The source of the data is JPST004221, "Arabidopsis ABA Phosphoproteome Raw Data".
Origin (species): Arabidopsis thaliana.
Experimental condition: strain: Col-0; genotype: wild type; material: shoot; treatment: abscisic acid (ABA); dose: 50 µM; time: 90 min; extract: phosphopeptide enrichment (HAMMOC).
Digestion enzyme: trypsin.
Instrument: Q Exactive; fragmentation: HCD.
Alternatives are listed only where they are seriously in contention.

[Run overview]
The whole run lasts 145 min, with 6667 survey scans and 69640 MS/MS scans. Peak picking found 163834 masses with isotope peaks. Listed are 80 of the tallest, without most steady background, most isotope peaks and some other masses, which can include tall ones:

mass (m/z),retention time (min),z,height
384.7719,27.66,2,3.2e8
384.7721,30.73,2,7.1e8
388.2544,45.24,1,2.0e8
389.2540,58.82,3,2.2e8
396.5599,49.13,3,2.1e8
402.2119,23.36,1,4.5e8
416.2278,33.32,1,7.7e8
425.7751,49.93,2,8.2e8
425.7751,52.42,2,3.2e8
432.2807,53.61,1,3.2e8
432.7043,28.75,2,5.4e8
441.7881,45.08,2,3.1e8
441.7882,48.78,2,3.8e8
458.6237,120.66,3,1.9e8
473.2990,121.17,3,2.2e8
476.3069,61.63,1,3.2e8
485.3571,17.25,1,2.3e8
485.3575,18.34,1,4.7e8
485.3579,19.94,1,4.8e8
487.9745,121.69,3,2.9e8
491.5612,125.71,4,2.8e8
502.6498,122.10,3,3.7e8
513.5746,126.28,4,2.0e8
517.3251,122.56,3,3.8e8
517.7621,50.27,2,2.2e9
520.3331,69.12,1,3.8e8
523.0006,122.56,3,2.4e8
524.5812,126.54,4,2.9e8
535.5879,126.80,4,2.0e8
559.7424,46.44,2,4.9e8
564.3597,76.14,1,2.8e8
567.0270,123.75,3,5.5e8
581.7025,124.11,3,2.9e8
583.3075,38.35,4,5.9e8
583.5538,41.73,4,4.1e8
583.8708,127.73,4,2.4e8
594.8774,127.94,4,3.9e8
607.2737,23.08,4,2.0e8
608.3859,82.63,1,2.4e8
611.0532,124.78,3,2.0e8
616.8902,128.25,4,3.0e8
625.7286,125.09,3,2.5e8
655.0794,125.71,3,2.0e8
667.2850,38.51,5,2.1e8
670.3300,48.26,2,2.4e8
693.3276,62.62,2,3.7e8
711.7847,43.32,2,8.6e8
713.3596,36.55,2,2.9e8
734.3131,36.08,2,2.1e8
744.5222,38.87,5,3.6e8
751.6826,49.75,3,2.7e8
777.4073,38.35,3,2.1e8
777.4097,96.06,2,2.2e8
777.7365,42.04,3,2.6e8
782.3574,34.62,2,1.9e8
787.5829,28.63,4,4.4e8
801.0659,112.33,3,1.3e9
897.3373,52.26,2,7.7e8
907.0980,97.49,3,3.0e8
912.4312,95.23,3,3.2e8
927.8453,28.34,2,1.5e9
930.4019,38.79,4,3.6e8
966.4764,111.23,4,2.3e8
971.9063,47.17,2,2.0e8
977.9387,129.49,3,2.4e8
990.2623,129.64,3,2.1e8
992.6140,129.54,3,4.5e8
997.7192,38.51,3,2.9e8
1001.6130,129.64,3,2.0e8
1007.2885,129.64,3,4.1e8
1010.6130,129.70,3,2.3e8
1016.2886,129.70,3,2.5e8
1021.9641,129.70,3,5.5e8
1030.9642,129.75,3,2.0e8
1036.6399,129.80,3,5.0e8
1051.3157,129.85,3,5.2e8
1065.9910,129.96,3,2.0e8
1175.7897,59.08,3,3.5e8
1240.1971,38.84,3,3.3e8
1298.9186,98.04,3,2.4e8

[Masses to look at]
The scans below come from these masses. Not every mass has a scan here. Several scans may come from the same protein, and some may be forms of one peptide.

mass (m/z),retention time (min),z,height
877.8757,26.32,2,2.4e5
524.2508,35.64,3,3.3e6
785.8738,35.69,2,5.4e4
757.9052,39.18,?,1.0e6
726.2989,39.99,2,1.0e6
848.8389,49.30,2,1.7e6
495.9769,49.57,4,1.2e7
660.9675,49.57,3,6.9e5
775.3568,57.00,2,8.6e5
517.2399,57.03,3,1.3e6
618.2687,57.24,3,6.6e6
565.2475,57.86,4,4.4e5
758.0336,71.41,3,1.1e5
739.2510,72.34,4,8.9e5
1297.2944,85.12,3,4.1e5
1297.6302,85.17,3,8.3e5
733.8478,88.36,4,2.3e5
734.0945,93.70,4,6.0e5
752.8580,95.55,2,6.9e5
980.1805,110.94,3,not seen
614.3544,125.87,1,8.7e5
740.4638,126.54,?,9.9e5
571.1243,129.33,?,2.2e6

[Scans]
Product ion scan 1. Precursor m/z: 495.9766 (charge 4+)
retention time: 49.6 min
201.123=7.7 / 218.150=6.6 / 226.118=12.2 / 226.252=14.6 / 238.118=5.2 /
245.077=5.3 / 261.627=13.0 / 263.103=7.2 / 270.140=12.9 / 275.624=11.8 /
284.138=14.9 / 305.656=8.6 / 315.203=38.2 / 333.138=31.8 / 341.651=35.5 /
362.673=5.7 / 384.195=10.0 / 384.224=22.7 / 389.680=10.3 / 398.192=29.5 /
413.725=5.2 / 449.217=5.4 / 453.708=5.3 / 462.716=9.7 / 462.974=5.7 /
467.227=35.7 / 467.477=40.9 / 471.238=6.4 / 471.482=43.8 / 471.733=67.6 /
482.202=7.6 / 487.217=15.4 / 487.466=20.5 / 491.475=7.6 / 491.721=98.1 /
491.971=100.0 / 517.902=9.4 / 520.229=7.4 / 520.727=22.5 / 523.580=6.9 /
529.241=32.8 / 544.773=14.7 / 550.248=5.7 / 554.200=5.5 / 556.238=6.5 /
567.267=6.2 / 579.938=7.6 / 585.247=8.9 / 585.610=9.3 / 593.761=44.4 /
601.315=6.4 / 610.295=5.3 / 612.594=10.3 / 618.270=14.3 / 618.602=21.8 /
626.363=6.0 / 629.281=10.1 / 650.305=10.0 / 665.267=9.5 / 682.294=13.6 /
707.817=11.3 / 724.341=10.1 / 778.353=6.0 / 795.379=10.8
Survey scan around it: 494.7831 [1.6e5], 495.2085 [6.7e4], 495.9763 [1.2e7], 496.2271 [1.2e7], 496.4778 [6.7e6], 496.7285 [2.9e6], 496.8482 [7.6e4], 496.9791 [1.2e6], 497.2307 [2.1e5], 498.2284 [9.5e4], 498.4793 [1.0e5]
Putative peptide: KWDHDLFDEANKS(+79.97)PAK
How sure: almost certain
Not ruled out: none
Interpreted peaks:
  491.971 precursor-NH3^4+i
  491.721 precursor-NH3^4
  471.733 b7^2
  593.761 b9^2
  471.482 precursor-H3PO4^4
  315.203 y3
  341.651 b5^2
  529.241 b8^2
  333.138 b5-NH3^2
  398.192 b6^2
  384.224 y4-H3PO4
  520.727 b8-NH3^2
  618.602 y15^3+i
  284.138 b4^2
  544.773 y10-H3PO4^2
  618.270 y15^3
  682.294 b5
  275.624 b4-NH3^2
  707.817 y12^2
  795.379 b6
  389.680 b6-NH3^2
  724.341 y6
  629.281 b10^2
  650.305 y11^2
  462.716 y8^2
  665.267 b5-NH3
  517.902 y13^3
  585.247 b9-NH3^2
  305.656 y5^2
  201.123 y2-NH3
  482.202 y4
  491.475 precursor-H2O^4
  520.229 y9^2
  263.103 internal FD
  218.150 y2
  556.238 b13^3
  601.315 y11-H3PO4^2
  471.238 y9-H3PO4^2
  567.267 b4
  778.353 b6-NH3
  626.363 y6-H3PO4
  550.248 b4-NH3
  362.673 y6^2
  554.200 internal WDHD
  245.077 internal DE
  610.295 y5
  453.708 y8-H2O^2
  413.725 y8-H3PO4^2

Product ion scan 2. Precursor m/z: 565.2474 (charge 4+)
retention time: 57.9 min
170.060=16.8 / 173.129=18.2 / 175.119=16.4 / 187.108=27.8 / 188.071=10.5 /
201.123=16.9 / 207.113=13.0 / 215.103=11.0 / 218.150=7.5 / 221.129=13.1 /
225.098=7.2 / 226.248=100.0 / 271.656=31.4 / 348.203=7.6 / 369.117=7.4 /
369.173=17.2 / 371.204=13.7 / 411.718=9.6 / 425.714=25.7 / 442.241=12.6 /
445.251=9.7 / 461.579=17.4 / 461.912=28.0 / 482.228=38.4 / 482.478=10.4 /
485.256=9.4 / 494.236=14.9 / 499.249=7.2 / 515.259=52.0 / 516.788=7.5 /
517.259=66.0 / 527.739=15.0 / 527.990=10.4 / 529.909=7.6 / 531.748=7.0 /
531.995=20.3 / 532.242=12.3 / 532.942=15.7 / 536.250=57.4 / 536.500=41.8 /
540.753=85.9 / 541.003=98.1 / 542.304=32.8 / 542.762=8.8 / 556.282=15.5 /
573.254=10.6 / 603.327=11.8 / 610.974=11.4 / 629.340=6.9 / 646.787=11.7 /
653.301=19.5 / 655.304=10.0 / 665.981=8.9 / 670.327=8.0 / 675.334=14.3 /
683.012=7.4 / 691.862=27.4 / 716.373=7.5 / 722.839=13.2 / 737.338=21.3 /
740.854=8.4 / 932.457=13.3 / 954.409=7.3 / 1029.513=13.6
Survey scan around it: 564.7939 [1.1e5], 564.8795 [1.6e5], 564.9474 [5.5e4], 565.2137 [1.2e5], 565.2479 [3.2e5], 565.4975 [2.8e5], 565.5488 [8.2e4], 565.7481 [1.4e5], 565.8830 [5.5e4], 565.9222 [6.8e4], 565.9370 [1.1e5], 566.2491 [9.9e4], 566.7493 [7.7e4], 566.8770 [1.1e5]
Putative peptide: FSHLDHLFSSS(+79.97)SYNNASHK
How sure: less likely
Not ruled out: FSHLDHLFSSSS(+79.97)YNNASHK (less likely); FSHLDHLFSS(+79.97)SSYNNASHK (less likely); FSHLDHLFSSSSY(+79.97)NNASHK (less likely)
The doubt is over which residue is modified.
Interpreted peaks for the first candidate:
  541.003 precursor-H3PO4^4+i
  540.753 precursor-H3PO4^4
  425.714 b7^2
  737.338 b6
  653.301 y6-NH3
  369.173 b6^2
  556.282 y5
  371.204 y3
  207.113 a2
  442.241 y4
  485.256 b4
  542.762 b9^2
  670.327 y6
  499.249 b8^2

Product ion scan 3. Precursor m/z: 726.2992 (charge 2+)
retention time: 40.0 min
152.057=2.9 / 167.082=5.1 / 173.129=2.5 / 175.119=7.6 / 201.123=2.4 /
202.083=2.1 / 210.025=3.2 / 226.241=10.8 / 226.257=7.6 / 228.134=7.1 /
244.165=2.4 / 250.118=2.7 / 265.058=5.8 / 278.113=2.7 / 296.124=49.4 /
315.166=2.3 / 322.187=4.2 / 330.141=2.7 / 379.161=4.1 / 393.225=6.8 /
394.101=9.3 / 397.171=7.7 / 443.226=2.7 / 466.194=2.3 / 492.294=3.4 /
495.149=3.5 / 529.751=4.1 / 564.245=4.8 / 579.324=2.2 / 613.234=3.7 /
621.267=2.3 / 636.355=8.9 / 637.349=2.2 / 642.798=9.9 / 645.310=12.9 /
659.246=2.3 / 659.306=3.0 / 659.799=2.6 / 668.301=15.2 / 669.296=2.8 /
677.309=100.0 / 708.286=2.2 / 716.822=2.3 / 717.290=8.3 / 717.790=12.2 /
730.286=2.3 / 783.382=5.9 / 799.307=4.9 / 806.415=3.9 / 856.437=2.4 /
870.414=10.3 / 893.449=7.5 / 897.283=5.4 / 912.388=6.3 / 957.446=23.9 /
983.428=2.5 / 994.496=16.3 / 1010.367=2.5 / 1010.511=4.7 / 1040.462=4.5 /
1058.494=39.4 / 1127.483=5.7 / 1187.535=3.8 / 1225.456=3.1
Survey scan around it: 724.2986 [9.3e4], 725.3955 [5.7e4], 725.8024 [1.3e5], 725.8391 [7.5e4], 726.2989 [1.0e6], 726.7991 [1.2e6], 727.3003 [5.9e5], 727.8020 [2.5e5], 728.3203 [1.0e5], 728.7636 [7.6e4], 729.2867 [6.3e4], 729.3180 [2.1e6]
Putative peptide: S(+79.97)PETSSM(+15.99)GSVAFR
How sure: almost certain
Not ruled out: none
Interpreted peaks:
  677.309 precursor-H3PO4^2
  296.124 b3-H3PO4
  1058.494 y10
  957.446 y9
  994.496 y10-CH4SO
  717.790 precursor-NH3^2
  870.414 y8
  642.798 y12^2
  394.101 b3
  717.290 precursor-H2O^2
  397.171 b4-H3PO4
  175.119 y1
  893.449 y9-CH4SO
  393.225 y3
  783.382 y7
  265.058 b2
  167.082 b2-H3PO4
  322.187 y2
  529.751 y10^2
  806.415 y8-CH4SO
  1187.535 y11
  495.149 b4
  492.294 y4
  315.166 internal GSVA
  579.324 y5

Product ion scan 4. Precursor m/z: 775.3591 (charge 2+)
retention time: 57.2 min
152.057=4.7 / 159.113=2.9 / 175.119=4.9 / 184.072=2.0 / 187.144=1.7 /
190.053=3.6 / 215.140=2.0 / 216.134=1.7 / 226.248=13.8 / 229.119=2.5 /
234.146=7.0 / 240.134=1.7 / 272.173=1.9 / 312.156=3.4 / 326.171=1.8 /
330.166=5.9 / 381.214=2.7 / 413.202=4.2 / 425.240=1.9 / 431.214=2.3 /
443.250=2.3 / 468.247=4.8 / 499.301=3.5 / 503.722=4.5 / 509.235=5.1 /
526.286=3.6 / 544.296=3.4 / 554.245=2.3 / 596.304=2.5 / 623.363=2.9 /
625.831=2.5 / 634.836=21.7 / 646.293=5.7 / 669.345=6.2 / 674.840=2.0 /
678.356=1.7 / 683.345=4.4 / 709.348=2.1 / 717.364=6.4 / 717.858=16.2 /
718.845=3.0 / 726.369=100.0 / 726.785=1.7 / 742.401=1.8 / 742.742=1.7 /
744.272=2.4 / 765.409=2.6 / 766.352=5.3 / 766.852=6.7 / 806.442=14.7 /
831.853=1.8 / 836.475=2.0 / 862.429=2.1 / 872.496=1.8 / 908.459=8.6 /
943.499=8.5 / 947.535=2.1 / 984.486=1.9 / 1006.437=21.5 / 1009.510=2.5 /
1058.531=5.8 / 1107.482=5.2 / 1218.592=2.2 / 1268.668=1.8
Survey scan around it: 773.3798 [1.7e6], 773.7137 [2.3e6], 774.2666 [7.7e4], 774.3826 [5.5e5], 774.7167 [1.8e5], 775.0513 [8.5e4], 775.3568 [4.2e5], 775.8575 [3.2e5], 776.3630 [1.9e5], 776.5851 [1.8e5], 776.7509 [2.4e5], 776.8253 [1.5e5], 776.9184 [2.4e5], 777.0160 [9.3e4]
Putative peptide: NS(+79.97)PIDHPLQSFSK
How sure: almost certain
Not ruled out: none
Interpreted peaks:
  726.369 precursor-H3PO4^2
  634.836 y11^2
  806.442 y7
  943.499 y8
  234.146 y2
  766.852 precursor-H2O^2+i
  669.345 y12-H3PO4^2
  1058.531 y9
  646.293 b6-H3PO4
  766.352 precursor-H2O^2
  509.235 b5-H3PO4
  468.247 y4
  381.214 y3
  229.119 internal ID
  625.831 y11-H2O^2
  596.304 y5
  744.272 b6
  1218.592 b11-H3PO4
  184.072 b2-H3PO4
  984.486 b9-H3PO4
  326.171 internal PID
  1268.668 y11
  216.134 y2-H2O

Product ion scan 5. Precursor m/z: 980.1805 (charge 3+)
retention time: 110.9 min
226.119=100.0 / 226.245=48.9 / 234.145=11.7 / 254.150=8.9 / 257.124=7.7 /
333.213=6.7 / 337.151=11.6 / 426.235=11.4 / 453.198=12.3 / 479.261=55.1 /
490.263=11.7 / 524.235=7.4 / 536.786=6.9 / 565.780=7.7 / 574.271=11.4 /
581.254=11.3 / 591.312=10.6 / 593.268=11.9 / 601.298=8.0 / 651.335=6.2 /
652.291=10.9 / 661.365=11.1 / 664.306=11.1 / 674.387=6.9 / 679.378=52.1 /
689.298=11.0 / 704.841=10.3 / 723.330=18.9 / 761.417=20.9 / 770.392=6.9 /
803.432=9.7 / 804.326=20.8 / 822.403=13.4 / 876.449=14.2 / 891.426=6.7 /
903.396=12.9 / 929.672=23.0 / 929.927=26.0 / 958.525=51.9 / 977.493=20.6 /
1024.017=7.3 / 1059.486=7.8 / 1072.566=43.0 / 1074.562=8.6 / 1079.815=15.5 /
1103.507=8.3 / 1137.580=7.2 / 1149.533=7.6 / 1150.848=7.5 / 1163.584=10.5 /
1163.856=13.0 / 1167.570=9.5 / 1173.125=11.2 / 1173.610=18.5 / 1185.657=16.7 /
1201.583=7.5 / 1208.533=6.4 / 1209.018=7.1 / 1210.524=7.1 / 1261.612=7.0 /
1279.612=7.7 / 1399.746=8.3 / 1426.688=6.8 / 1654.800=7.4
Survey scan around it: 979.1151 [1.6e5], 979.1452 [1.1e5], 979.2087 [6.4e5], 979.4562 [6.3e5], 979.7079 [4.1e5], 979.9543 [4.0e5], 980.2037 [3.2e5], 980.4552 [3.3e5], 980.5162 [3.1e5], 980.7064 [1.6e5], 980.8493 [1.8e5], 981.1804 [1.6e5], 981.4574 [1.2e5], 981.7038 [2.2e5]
Putative peptide: LIGGSFVESQSSSFIDVINPATQEVVSK
How sure: highly likely
Not ruled out: none
Interpreted peaks:
  958.525 y9
  1072.566 y10
  1185.657 y11
  234.145 y2
  803.432 b8
  1399.746 y13
  1279.612 b13
  1654.800 b16
  1261.612 b13-H2O
  674.387 b7
  536.786 y10^2
  1426.688 b14
  333.213 y3

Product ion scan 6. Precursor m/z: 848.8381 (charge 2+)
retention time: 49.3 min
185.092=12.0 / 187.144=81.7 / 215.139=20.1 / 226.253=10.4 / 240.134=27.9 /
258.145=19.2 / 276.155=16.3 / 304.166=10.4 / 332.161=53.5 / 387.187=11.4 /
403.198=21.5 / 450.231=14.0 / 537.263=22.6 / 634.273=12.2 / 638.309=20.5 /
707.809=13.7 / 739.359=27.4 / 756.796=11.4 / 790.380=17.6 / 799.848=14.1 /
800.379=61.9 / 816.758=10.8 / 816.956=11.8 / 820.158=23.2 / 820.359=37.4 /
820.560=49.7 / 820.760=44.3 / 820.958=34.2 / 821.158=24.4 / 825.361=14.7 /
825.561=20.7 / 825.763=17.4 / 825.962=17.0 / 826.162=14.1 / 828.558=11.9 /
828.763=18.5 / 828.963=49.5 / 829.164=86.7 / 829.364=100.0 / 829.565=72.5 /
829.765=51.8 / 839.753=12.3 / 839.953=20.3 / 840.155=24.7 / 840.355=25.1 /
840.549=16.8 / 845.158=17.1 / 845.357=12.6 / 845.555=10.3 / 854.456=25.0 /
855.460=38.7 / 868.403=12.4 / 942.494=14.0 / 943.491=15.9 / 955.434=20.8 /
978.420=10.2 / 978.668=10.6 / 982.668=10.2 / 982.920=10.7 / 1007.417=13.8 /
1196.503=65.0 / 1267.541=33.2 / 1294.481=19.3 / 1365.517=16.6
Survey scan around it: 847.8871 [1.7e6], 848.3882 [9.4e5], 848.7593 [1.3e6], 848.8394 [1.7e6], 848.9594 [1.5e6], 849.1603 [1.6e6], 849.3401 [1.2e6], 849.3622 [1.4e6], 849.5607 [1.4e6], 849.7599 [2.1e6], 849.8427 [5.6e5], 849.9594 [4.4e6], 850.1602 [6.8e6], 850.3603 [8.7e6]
Putative peptide: (+42.01)-AAFAGS(+79.97)DSETTSSTSR
How sure: highly likely
Not ruled out: none
Interpreted peaks:
  1196.503 y12-H3PO4
  332.161 b3
  1267.541 y13-H3PO4
  739.359 y7
  537.263 y5
  403.198 b4
  955.434 y9
  638.309 y6
  1294.481 y12
  1365.517 y13
  799.848 precursor-H3PO4^2
  450.231 y4
  707.809 y14-H3PO4^2
  868.403 y8
  634.273 y13-H3PO4^2
  185.092 b2
  756.796 y14^2
  304.166 a3

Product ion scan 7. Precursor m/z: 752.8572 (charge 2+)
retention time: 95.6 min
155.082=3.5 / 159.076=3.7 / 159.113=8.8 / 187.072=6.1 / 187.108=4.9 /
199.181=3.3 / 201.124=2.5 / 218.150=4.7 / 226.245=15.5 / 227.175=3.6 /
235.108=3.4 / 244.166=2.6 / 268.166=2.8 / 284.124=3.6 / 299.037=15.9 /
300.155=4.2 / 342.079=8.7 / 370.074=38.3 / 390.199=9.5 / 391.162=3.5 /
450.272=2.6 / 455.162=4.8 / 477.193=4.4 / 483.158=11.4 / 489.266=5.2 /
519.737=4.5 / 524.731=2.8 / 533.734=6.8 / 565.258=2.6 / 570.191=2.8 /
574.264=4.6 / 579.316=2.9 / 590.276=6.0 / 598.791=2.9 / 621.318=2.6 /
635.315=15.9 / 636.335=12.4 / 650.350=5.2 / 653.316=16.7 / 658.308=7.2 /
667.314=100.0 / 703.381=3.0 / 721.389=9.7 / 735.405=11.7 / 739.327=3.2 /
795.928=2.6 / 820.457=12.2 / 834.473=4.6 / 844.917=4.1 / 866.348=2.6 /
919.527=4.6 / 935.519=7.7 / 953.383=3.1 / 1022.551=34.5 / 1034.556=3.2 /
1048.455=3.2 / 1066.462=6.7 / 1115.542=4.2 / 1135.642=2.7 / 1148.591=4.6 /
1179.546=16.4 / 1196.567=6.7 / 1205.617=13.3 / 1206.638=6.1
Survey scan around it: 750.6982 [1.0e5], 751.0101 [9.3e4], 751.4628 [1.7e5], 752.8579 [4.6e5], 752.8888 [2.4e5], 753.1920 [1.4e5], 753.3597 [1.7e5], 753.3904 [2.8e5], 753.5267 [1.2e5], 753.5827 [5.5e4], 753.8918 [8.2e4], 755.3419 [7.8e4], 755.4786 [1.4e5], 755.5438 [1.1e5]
Putative peptide: C(+47.98)M(+15.99)ALSTVVFVGDAK
How sure: highly likely
Not ruled out: none
Interpreted peaks:
  370.074 b3
  1022.551 y10
  299.037 b2
  636.335 y6
  735.405 y7
  483.158 b4
  390.199 y4
  342.079 a3
  935.519 y9
  489.266 y5
  455.162 a4
  218.150 y2
  834.473 y8
  570.191 b5
  1135.642 y11
  201.124 y2-NH3

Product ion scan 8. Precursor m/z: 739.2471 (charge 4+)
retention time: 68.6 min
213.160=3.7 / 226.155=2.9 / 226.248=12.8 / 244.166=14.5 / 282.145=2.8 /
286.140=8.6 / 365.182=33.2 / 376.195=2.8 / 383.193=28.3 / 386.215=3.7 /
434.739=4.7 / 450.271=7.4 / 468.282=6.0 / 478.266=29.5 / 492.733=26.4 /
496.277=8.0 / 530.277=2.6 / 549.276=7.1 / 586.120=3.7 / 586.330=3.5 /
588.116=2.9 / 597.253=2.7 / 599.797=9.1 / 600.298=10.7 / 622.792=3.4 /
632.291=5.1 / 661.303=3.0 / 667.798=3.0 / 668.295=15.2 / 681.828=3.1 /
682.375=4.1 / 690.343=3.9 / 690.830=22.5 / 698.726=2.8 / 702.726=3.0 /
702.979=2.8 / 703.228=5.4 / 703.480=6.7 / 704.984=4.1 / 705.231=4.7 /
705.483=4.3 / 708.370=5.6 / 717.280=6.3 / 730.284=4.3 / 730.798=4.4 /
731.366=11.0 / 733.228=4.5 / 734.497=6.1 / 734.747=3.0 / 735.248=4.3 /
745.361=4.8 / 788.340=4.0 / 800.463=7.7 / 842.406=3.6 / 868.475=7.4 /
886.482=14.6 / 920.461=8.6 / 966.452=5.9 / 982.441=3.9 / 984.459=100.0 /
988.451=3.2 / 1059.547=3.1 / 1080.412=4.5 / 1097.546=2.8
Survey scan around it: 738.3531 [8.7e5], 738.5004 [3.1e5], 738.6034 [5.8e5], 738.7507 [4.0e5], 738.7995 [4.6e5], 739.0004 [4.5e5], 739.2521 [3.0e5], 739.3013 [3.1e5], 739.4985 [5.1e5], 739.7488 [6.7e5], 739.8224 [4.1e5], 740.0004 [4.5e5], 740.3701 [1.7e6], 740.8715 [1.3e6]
Putative peptide: no confident match

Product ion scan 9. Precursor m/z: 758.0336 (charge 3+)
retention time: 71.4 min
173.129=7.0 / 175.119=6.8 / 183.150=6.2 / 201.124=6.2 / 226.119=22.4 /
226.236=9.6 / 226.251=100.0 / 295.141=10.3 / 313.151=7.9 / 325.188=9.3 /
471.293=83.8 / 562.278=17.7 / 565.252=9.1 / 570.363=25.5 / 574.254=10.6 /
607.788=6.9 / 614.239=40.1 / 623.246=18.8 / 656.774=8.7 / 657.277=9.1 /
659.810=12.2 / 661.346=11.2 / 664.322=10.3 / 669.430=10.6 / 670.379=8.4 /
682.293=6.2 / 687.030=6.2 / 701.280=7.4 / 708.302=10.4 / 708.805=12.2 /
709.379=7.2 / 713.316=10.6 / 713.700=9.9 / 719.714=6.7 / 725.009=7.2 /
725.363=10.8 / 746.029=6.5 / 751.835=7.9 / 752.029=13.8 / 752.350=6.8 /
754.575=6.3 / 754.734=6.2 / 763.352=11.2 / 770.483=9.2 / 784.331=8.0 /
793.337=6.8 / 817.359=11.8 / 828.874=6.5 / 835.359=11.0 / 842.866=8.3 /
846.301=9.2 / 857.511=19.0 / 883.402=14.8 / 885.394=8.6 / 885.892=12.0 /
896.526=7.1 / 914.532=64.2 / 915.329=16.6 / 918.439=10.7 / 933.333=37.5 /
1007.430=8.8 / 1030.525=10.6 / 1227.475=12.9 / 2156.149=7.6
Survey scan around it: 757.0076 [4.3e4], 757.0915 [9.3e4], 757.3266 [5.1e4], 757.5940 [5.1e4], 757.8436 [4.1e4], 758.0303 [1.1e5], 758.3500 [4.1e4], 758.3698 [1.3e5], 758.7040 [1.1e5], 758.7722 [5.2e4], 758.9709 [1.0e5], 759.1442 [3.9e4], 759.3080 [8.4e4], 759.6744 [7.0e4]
Putative peptide: S(+79.97)PHSVEESPQSLGSTVVPVQK
How sure: more likely than not
Not ruled out: SPHS(+79.97)VEESPQSLGSTVVPVQK (less likely)
The doubt is over which residue is modified.
Interpreted peaks for the first candidate:
  471.293 y4
  914.532 y9
  614.239 b11-H2O^2
  933.333 b8
  570.363 y5
  226.119 internal PQ
  857.511 y8
  623.246 b11^2
  915.329 b8-H2O
  752.029 precursor-H2O^3
  1227.475 b11-H2O
  708.805 b13^2+i
  835.359 b8-H3PO4
  725.363 precursor-H3PO4^3
  669.430 y6
  574.254 b11-H3PO4^2
  708.302 b13^2
  295.141 internal SPQ-H2O
  325.188 internal PVQ
  846.301 b7
  770.483 y7
  670.379 y13^2
  842.866 b16-H2O^2
  313.151 internal SPQ
  896.526 y9-H2O
  173.129 internal SL-CO
  793.337 b15-H2O^2
  752.350 precursor-NH3^3
  201.124 internal SL

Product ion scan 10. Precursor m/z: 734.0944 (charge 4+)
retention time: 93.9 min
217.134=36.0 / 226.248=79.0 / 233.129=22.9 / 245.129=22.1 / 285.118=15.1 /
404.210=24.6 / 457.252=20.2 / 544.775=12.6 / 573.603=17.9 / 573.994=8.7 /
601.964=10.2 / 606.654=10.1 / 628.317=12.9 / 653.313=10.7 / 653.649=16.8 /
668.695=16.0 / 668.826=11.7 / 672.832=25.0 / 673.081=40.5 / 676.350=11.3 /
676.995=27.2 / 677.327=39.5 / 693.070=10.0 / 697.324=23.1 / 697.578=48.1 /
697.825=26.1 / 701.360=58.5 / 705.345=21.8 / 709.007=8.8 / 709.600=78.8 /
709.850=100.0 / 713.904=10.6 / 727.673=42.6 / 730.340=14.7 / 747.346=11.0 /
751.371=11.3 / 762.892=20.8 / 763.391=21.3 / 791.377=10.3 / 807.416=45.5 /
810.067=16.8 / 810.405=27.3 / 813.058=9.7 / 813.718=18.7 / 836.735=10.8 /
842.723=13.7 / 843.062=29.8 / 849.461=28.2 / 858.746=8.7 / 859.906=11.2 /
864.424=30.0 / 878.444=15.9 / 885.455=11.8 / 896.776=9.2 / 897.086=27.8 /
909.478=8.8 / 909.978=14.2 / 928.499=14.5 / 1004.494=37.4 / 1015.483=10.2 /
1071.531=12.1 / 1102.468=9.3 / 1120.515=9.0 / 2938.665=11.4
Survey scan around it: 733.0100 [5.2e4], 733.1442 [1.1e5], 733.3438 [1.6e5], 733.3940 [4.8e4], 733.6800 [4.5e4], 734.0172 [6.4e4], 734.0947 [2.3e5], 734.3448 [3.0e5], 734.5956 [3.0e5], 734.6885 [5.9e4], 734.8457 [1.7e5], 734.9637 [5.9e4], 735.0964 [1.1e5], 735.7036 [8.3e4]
Putative peptide: FPYSAQN(+0.98)GSLHQLHHIGS(+79.97)APSGFFPR
How sure: highly likely
Not ruled out: none
Interpreted peaks:
  709.850 precursor-H3PO4^4+i
  709.600 precursor-H3PO4^4
  697.578 y25^4+i
  807.416 y7
  1004.494 y10-H3PO4
  217.134 a2
  843.062 y23^3+i
  897.086 y24^3
  697.825 y25^4+2i
  404.210 y7^2
  697.324 y25^4
  245.129 b2
  813.718 y22^3
  573.603 b15^3
  878.444 y8
  842.723 y23^3
  1071.531 y20-H3PO4^2
  885.455 y16-H3PO4^2
  859.906 b15^2
  747.346 y20^3
  791.377 b14^2
  1102.468 y10
  1120.515 y20^2
  709.007 y19^3

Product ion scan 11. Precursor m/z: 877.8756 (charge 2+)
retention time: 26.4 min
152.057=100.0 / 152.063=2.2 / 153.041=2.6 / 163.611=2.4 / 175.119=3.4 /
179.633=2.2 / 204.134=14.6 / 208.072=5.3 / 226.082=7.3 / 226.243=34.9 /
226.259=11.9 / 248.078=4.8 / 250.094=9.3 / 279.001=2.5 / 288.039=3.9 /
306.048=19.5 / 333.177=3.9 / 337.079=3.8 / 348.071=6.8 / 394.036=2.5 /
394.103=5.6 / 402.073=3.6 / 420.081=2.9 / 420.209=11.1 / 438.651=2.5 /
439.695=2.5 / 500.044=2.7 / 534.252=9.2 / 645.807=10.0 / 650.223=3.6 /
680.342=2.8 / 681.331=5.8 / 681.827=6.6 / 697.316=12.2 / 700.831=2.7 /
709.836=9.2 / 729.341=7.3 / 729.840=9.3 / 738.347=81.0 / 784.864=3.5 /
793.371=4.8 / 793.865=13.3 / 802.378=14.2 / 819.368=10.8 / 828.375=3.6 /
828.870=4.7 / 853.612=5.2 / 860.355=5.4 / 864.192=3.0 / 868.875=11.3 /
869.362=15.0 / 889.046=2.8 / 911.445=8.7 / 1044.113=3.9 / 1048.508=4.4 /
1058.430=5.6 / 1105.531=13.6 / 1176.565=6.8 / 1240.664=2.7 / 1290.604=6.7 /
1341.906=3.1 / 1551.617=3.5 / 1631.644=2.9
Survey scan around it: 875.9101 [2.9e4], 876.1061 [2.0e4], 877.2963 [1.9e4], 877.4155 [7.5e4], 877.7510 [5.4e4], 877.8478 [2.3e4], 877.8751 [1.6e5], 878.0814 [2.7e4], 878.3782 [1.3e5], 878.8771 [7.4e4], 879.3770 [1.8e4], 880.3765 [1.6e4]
Putative peptide: C(+47.98)QGGANAGHTIYNSEGK
How sure: highly likely
Not ruled out: none
Interpreted peaks:
  738.347 y15^2
  869.362 precursor-NH3^2
  204.134 y2
  802.378 y16^2
  1105.531 y10
  793.865 y16-NH3^2
  697.316 y6
  868.875 precursor-H2O^2
  420.209 y4
  645.807 y12^2
  729.840 y15-NH3^2
  534.252 y5
  709.836 y14^2
  911.445 y8
  729.341 y15-H2O^2
  1176.565 y11
  1290.604 y12
  681.827 y13^2+i
  681.331 y13^2
  1058.430 b11
  394.103 b4
  793.371 y7-NH3
  1048.508 y9
  333.177 y3
  337.079 b3
  650.223 b7
  1551.617 b15
  700.831 y14-H2O^2

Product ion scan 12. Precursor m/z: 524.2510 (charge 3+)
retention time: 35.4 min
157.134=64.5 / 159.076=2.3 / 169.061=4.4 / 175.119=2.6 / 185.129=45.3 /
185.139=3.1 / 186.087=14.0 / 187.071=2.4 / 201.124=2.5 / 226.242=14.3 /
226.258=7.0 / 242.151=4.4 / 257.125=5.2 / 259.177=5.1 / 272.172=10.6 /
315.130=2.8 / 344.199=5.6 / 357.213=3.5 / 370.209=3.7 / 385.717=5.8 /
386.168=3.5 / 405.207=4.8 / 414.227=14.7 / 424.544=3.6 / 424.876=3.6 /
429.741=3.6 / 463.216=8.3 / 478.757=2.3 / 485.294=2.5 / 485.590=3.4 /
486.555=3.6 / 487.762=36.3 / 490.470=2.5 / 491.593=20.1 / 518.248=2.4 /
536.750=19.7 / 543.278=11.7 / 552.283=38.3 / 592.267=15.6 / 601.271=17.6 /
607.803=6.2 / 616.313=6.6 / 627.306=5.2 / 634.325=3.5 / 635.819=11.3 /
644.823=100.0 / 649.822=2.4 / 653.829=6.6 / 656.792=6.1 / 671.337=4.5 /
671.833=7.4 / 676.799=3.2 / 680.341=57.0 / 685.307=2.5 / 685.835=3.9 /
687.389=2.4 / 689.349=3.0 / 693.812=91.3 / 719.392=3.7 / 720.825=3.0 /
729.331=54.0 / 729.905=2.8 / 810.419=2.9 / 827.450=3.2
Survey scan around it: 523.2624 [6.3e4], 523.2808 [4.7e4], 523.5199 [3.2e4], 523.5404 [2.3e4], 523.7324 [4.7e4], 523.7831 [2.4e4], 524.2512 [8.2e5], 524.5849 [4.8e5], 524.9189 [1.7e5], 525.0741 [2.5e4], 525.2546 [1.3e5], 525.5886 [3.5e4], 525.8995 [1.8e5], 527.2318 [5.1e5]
Putative peptide: LAGQEFGT(+79.97)TTGRPR
How sure: highly likely
Not ruled out: none
Interpreted peaks:
  644.823 y12-H3PO4^2
  693.812 y12^2
  157.134 a2
  680.341 y13-H3PO4^2
  729.331 y13^2
  185.129 b2
  552.283 y10-H3PO4^2
  487.762 y9-H3PO4^2
  491.593 precursor-H3PO4^3
  536.750 y9^2
  601.271 y10^2
  592.267 y10-H2O^2
  414.227 y8-H3PO4^2
  186.087 internal GQ
  272.172 y2
  463.216 y8^2
  616.313 y11-H3PO4^2
  656.792 y11-NH3^2
  385.717 y7-H3PO4^2
  344.199 y6^2
  257.125 internal AGQ
  242.151 b3
  370.209 b4
  486.555 y13^3
  386.168 internal AGQE
  827.450 y8-H3PO4
  315.130 internal GQE
  175.119 y1
  485.294 y4
  687.389 y6
  649.822 b13-H3PO4^2
  518.248 precursor-H2O^3
  159.076 internal TG

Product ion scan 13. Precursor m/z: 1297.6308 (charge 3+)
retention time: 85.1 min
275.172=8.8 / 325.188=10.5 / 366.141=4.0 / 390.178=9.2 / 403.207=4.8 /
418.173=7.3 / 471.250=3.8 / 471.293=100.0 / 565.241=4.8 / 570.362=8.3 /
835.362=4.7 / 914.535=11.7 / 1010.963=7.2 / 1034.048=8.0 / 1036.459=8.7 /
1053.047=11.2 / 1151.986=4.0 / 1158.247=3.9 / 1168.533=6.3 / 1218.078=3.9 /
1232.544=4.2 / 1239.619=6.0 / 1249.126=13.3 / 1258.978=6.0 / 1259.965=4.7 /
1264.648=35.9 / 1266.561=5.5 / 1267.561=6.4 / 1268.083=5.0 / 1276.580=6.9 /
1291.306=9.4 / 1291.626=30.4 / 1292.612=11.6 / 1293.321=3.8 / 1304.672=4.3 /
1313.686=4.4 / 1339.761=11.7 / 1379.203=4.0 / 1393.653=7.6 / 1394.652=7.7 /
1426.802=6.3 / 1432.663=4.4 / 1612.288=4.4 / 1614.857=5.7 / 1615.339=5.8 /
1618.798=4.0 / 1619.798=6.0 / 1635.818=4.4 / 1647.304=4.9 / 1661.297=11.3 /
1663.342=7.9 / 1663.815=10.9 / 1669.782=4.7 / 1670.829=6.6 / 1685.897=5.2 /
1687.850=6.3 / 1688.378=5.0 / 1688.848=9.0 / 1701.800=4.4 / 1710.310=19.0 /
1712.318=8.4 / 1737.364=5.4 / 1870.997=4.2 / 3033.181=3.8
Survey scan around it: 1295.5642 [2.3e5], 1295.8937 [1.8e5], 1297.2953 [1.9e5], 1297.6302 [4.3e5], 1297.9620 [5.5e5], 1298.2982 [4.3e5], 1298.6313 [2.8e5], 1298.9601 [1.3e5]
Putative peptide: SSGWFGGGATEEVKPKS(+79.97)PHSVEESPQSLGSTVVPVQK isolated at M+1
How sure: highly likely
Not ruled out: none
Interpreted peaks:
  471.293 y4
  1264.648 precursor-H3PO4^3
  1291.626 precursor-NH3^3
  1710.310 b33^2
  1249.126 y23^2
  1339.761 y13
  914.535 y9
  1661.297 b33-H3PO4^2
  1053.047 y20^2
  325.188 internal PVQ
  1291.306 precursor-H2O^3
  390.178 a4
  275.172 y2
  570.362 y5
  1663.342 y32^2
  1394.652 b14+i
  1393.653 b14
  418.173 b4
  1267.561 b24-NH3^2
  1426.802 y14
  1687.850 y33-H3PO4^2
  1619.798 b16+i
  565.241 b5
  1701.800 b33-NH3^2
  1304.672 y24-NH3^2
  1232.544 b23^2
  1870.997 y18
  1618.798 b16

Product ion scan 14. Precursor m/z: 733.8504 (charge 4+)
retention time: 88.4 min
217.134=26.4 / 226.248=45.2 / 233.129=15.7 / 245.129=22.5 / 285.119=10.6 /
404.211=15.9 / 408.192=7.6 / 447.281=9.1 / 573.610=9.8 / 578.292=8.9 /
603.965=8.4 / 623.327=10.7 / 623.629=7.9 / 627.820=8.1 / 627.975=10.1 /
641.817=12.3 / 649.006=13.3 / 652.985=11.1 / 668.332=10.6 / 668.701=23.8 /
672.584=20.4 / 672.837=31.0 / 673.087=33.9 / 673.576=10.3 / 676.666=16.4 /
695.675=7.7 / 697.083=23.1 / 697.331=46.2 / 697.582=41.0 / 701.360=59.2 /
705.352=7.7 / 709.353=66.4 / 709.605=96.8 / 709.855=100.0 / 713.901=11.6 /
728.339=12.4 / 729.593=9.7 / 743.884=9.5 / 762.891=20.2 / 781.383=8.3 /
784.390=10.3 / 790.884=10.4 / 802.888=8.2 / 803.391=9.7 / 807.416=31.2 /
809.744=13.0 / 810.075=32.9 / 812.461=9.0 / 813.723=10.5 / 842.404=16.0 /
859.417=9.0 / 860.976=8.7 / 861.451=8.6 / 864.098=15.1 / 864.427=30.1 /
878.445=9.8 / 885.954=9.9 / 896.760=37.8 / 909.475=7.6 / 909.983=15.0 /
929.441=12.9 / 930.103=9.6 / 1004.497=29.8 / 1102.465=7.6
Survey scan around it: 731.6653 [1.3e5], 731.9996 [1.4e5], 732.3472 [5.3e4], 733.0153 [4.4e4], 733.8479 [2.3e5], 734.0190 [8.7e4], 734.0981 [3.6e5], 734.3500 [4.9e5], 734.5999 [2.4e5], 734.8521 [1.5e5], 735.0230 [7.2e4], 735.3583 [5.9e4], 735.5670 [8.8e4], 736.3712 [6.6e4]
Compared with scan 10, the neutral mass is about 0.98 Da lighter. The peaks in common include scan 10's b2, y7, y7^2, y8 and y10. Shifted by that mass, divided by the ion's charge: scan 10's b14^2 to 790.884, b15^2 to 859.417, y23^3 to 842.404, y24^3 to 896.760, y25^4 to 697.083.
Putative peptide: FPYSAQNGSLHQLHHIGS(+79.97)APSGFFPR
How sure: highly likely
Not ruled out: none
Interpreted peaks:
  709.855 precursor-H3PO4^4+2i
  709.605 precursor-H3PO4^4+i
  709.353 precursor-H3PO4^4
  697.331 y25^4+i
  697.582 y25^4+2i
  896.760 y24^3
  807.416 y7
  1004.497 y10-H3PO4
  217.134 a2
  697.083 y25^4
  245.129 b2
  842.404 y23^3
  404.211 y7^2
  623.327 y5
  790.884 b14^2
  878.445 y8
  729.593 precursor-NH3^4
  859.417 b15^2
  627.820 y12-H3PO4^2
  1102.465 y10
  408.192 b3

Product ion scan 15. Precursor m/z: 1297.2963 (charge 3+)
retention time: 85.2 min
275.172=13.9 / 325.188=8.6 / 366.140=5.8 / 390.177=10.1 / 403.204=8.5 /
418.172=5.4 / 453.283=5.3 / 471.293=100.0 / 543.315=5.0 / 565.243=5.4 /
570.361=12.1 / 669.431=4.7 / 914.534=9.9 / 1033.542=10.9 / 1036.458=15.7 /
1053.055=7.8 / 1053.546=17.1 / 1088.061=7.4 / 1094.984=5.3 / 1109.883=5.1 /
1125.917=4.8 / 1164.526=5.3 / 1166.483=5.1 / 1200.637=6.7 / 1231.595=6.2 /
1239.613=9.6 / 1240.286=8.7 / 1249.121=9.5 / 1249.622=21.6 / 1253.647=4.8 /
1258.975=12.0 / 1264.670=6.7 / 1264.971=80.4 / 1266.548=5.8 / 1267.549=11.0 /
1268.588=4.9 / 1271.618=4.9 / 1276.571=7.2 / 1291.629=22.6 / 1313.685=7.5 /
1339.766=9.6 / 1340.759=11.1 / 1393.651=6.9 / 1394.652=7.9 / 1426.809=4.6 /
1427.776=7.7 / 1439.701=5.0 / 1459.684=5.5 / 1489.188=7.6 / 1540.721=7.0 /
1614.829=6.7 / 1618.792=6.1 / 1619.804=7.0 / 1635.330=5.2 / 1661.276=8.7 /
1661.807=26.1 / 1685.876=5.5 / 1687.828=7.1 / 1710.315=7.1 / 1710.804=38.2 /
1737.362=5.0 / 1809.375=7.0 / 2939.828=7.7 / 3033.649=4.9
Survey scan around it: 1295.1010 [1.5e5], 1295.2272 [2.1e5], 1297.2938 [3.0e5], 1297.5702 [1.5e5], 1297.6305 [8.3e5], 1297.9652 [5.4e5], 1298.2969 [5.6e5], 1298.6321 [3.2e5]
Putative peptide: SSGWFGGGATEEVKPKS(+79.97)PHSVEESPQSLGSTVVPVQK
How sure: more likely than not
Not ruled out: none
Interpreted peaks:
  471.293 y4
  1291.629 precursor-NH3^3
  1249.622 y23^2+i
  275.172 y2
  570.361 y5
  1340.759 y13+i
  1267.549 b24-NH3^2
  390.177 a4
  914.534 y9
  1339.766 y13
  1249.121 y23^2
  325.188 internal PVQ
  1394.652 b14+i
  1053.055 y20^2
  1710.315 b33^2
  1687.828 b17-H3PO4
  1619.804 b16+i
  1393.651 b14
  1618.792 b16
  418.172 b4
  565.243 b5
  453.283 y4-H2O
  1094.984 b21-NH3^2
  1166.483 b12
  1439.701 b28-H3PO4^2
  669.431 y6
  1426.809 y14

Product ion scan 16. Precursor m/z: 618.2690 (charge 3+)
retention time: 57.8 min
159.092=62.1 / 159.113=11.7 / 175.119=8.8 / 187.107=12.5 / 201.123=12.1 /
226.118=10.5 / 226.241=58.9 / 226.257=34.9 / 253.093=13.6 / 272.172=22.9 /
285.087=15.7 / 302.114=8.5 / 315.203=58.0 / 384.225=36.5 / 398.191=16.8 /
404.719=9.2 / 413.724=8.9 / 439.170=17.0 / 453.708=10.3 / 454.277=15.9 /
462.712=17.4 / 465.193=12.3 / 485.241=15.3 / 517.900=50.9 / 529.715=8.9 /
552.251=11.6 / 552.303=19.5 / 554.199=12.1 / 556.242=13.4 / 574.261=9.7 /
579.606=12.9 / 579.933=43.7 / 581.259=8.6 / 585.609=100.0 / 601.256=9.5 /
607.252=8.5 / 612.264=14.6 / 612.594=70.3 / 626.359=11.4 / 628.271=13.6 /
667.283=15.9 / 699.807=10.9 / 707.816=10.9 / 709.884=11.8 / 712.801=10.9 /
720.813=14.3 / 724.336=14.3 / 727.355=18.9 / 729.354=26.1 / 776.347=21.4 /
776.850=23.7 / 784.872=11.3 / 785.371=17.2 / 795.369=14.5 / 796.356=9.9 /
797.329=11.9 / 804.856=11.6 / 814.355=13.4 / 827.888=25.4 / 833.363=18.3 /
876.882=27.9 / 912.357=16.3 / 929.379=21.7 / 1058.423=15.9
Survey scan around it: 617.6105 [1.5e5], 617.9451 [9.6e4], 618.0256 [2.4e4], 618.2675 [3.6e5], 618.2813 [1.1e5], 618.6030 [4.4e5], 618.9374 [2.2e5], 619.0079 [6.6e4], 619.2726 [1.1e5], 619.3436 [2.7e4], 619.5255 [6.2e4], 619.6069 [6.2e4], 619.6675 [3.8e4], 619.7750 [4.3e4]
Against scan 1, the neutral mass is about 128.09 Da lighter. Recurring here: scan 1's y3, y6, y8^2, y12^2 and y13^3. Moved by the same mass, divided by the ion's charge: scan 1's b4 to 439.170 (b3 here), b5 to 554.199 (b4 here), b6 to 667.283 (b5 here), b8^2 to 465.193 (b7^2 here), b9^2 to 529.715 (b8^2 here).
Putative peptide: WDHDLFDEANKS(+79.97)PAK
How sure: almost certain
Not ruled out: none
Interpreted peaks:
  585.609 precursor-H3PO4^3
  612.594 precursor-NH3^3
  159.092 W immonium
  315.203 y3
  517.900 y13^3
  384.225 y4-H3PO4
  776.850 y13^2+i
  929.379 b7
  776.347 y13^2
  727.355 y13-H3PO4^2
  462.712 y8^2
  785.371 y14-H3PO4^2+i
  439.170 b3
  398.191 y7^2
  1058.423 b8
  667.283 b5
  612.264 precursor-H2O^3
  795.369 y7
  724.336 y6
  720.813 b12-H3PO4^2
  253.093 internal DH
  556.242 y14^3
  814.355 b6
  465.193 b7^2
  554.199 b4
  201.123 y2-NH3
  804.856 b14-H3PO4^2
  626.359 y6-H3PO4
  784.872 y14-H3PO4^2
  707.816 y12^2
  453.708 y8-H2O^2
  413.724 y8-H3PO4^2
  529.715 b8^2
  302.114 b2

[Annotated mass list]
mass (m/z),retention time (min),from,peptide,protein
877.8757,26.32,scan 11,C(+47.98)QGGANAGHTIYNSEGK,PURA
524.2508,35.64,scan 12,LAGQEFGT(+79.97)TTGRPR,PURA
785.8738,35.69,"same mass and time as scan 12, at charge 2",LAGQEFGT(+79.97)TTGRPR,PURA
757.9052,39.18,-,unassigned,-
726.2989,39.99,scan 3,S(+79.97)PETSSM(+15.99)GSVAFR,ML3
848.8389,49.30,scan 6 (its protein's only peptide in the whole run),(+42.01)-AAFAGS(+79.97)DSETTSSTSR,Catalytic/ hydrolase (Q682E0) (rests on one peptide)
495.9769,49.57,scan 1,KWDHDLFDEANKS(+79.97)PAK,At3g19650 (Q9LJN1)
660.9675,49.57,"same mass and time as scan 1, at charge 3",KWDHDLFDEANKS(+79.97)PAK,At3g19650 (Q9LJN1)
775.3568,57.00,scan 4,NS(+79.97)PIDHPLQSFSK,ML3
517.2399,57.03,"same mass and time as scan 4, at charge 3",NS(+79.97)PIDHPLQSFSK,ML3
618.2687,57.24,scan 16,WDHDLFDEANKS(+79.97)PAK,At3g19650 (Q9LJN1)
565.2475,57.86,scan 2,FSHLDHLFSSS(+79.97)SYNNASHK (site uncertain),ML3
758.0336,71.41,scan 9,S(+79.97)PHSVEESPQSLGSTVVPVQK (site uncertain),RD29A
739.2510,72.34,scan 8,unassigned,-
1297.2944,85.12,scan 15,SSGWFGGGATEEVKPKS(+79.97)PHSVEESPQSLGSTVVPVQK (uncertain),"RD29A, if the peptide is right"
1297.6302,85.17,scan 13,SSGWFGGGATEEVKPKS(+79.97)PHSVEESPQSLGSTVVPVQK isolated at M+1,RD29A
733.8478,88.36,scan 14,FPYSAQNGSLHQLHHIGS(+79.97)APSGFFPR,ML3
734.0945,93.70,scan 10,FPYSAQN(+0.98)GSLHQLHHIGS(+79.97)APSGFFPR,ML3
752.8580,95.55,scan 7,C(+47.98)M(+15.99)ALSTVVFVGDAK,ALDH6B2
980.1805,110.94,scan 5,LIGGSFVESQSSSFIDVINPATQEVVSK,ALDH6B2
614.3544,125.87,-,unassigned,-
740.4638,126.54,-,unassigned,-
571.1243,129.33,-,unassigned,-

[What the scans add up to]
- Scans 1 and 16: 2 peptides of At3g19650 (At3g19650, Q9LJN1). These scans cover residues 271-286 of its 302 residues.
- Scans 2, 3, 4, 10 and 14: 4 peptides of Protein MEI2-like 3 (ML3, Q9SVV9). These scans cover residues 365-377, 411-429 and 487-525 of its 759 residues.
- Scans 5 and 7: 2 peptides of Methylmalonate-semialdehyde dehydrogenase [acylating], mitochondrial (ALDH6B2, Q0WM29). These scans cover residues 117-144 and 391-404 of its 607 residues.
- Scans 9 and 13: 2 peptides of Low-temperature-induced 78 kDa protein (RD29A, Q06738). These scans cover residues 672-708 of its 710 residues. Scan 15 may belong here too.
- Scans 11 and 12: 2 peptides of Adenylosuccinate synthetase, chloroplastic (PURA, Q96529). These scans cover residues 98-114 and 357-370 of its 490 residues.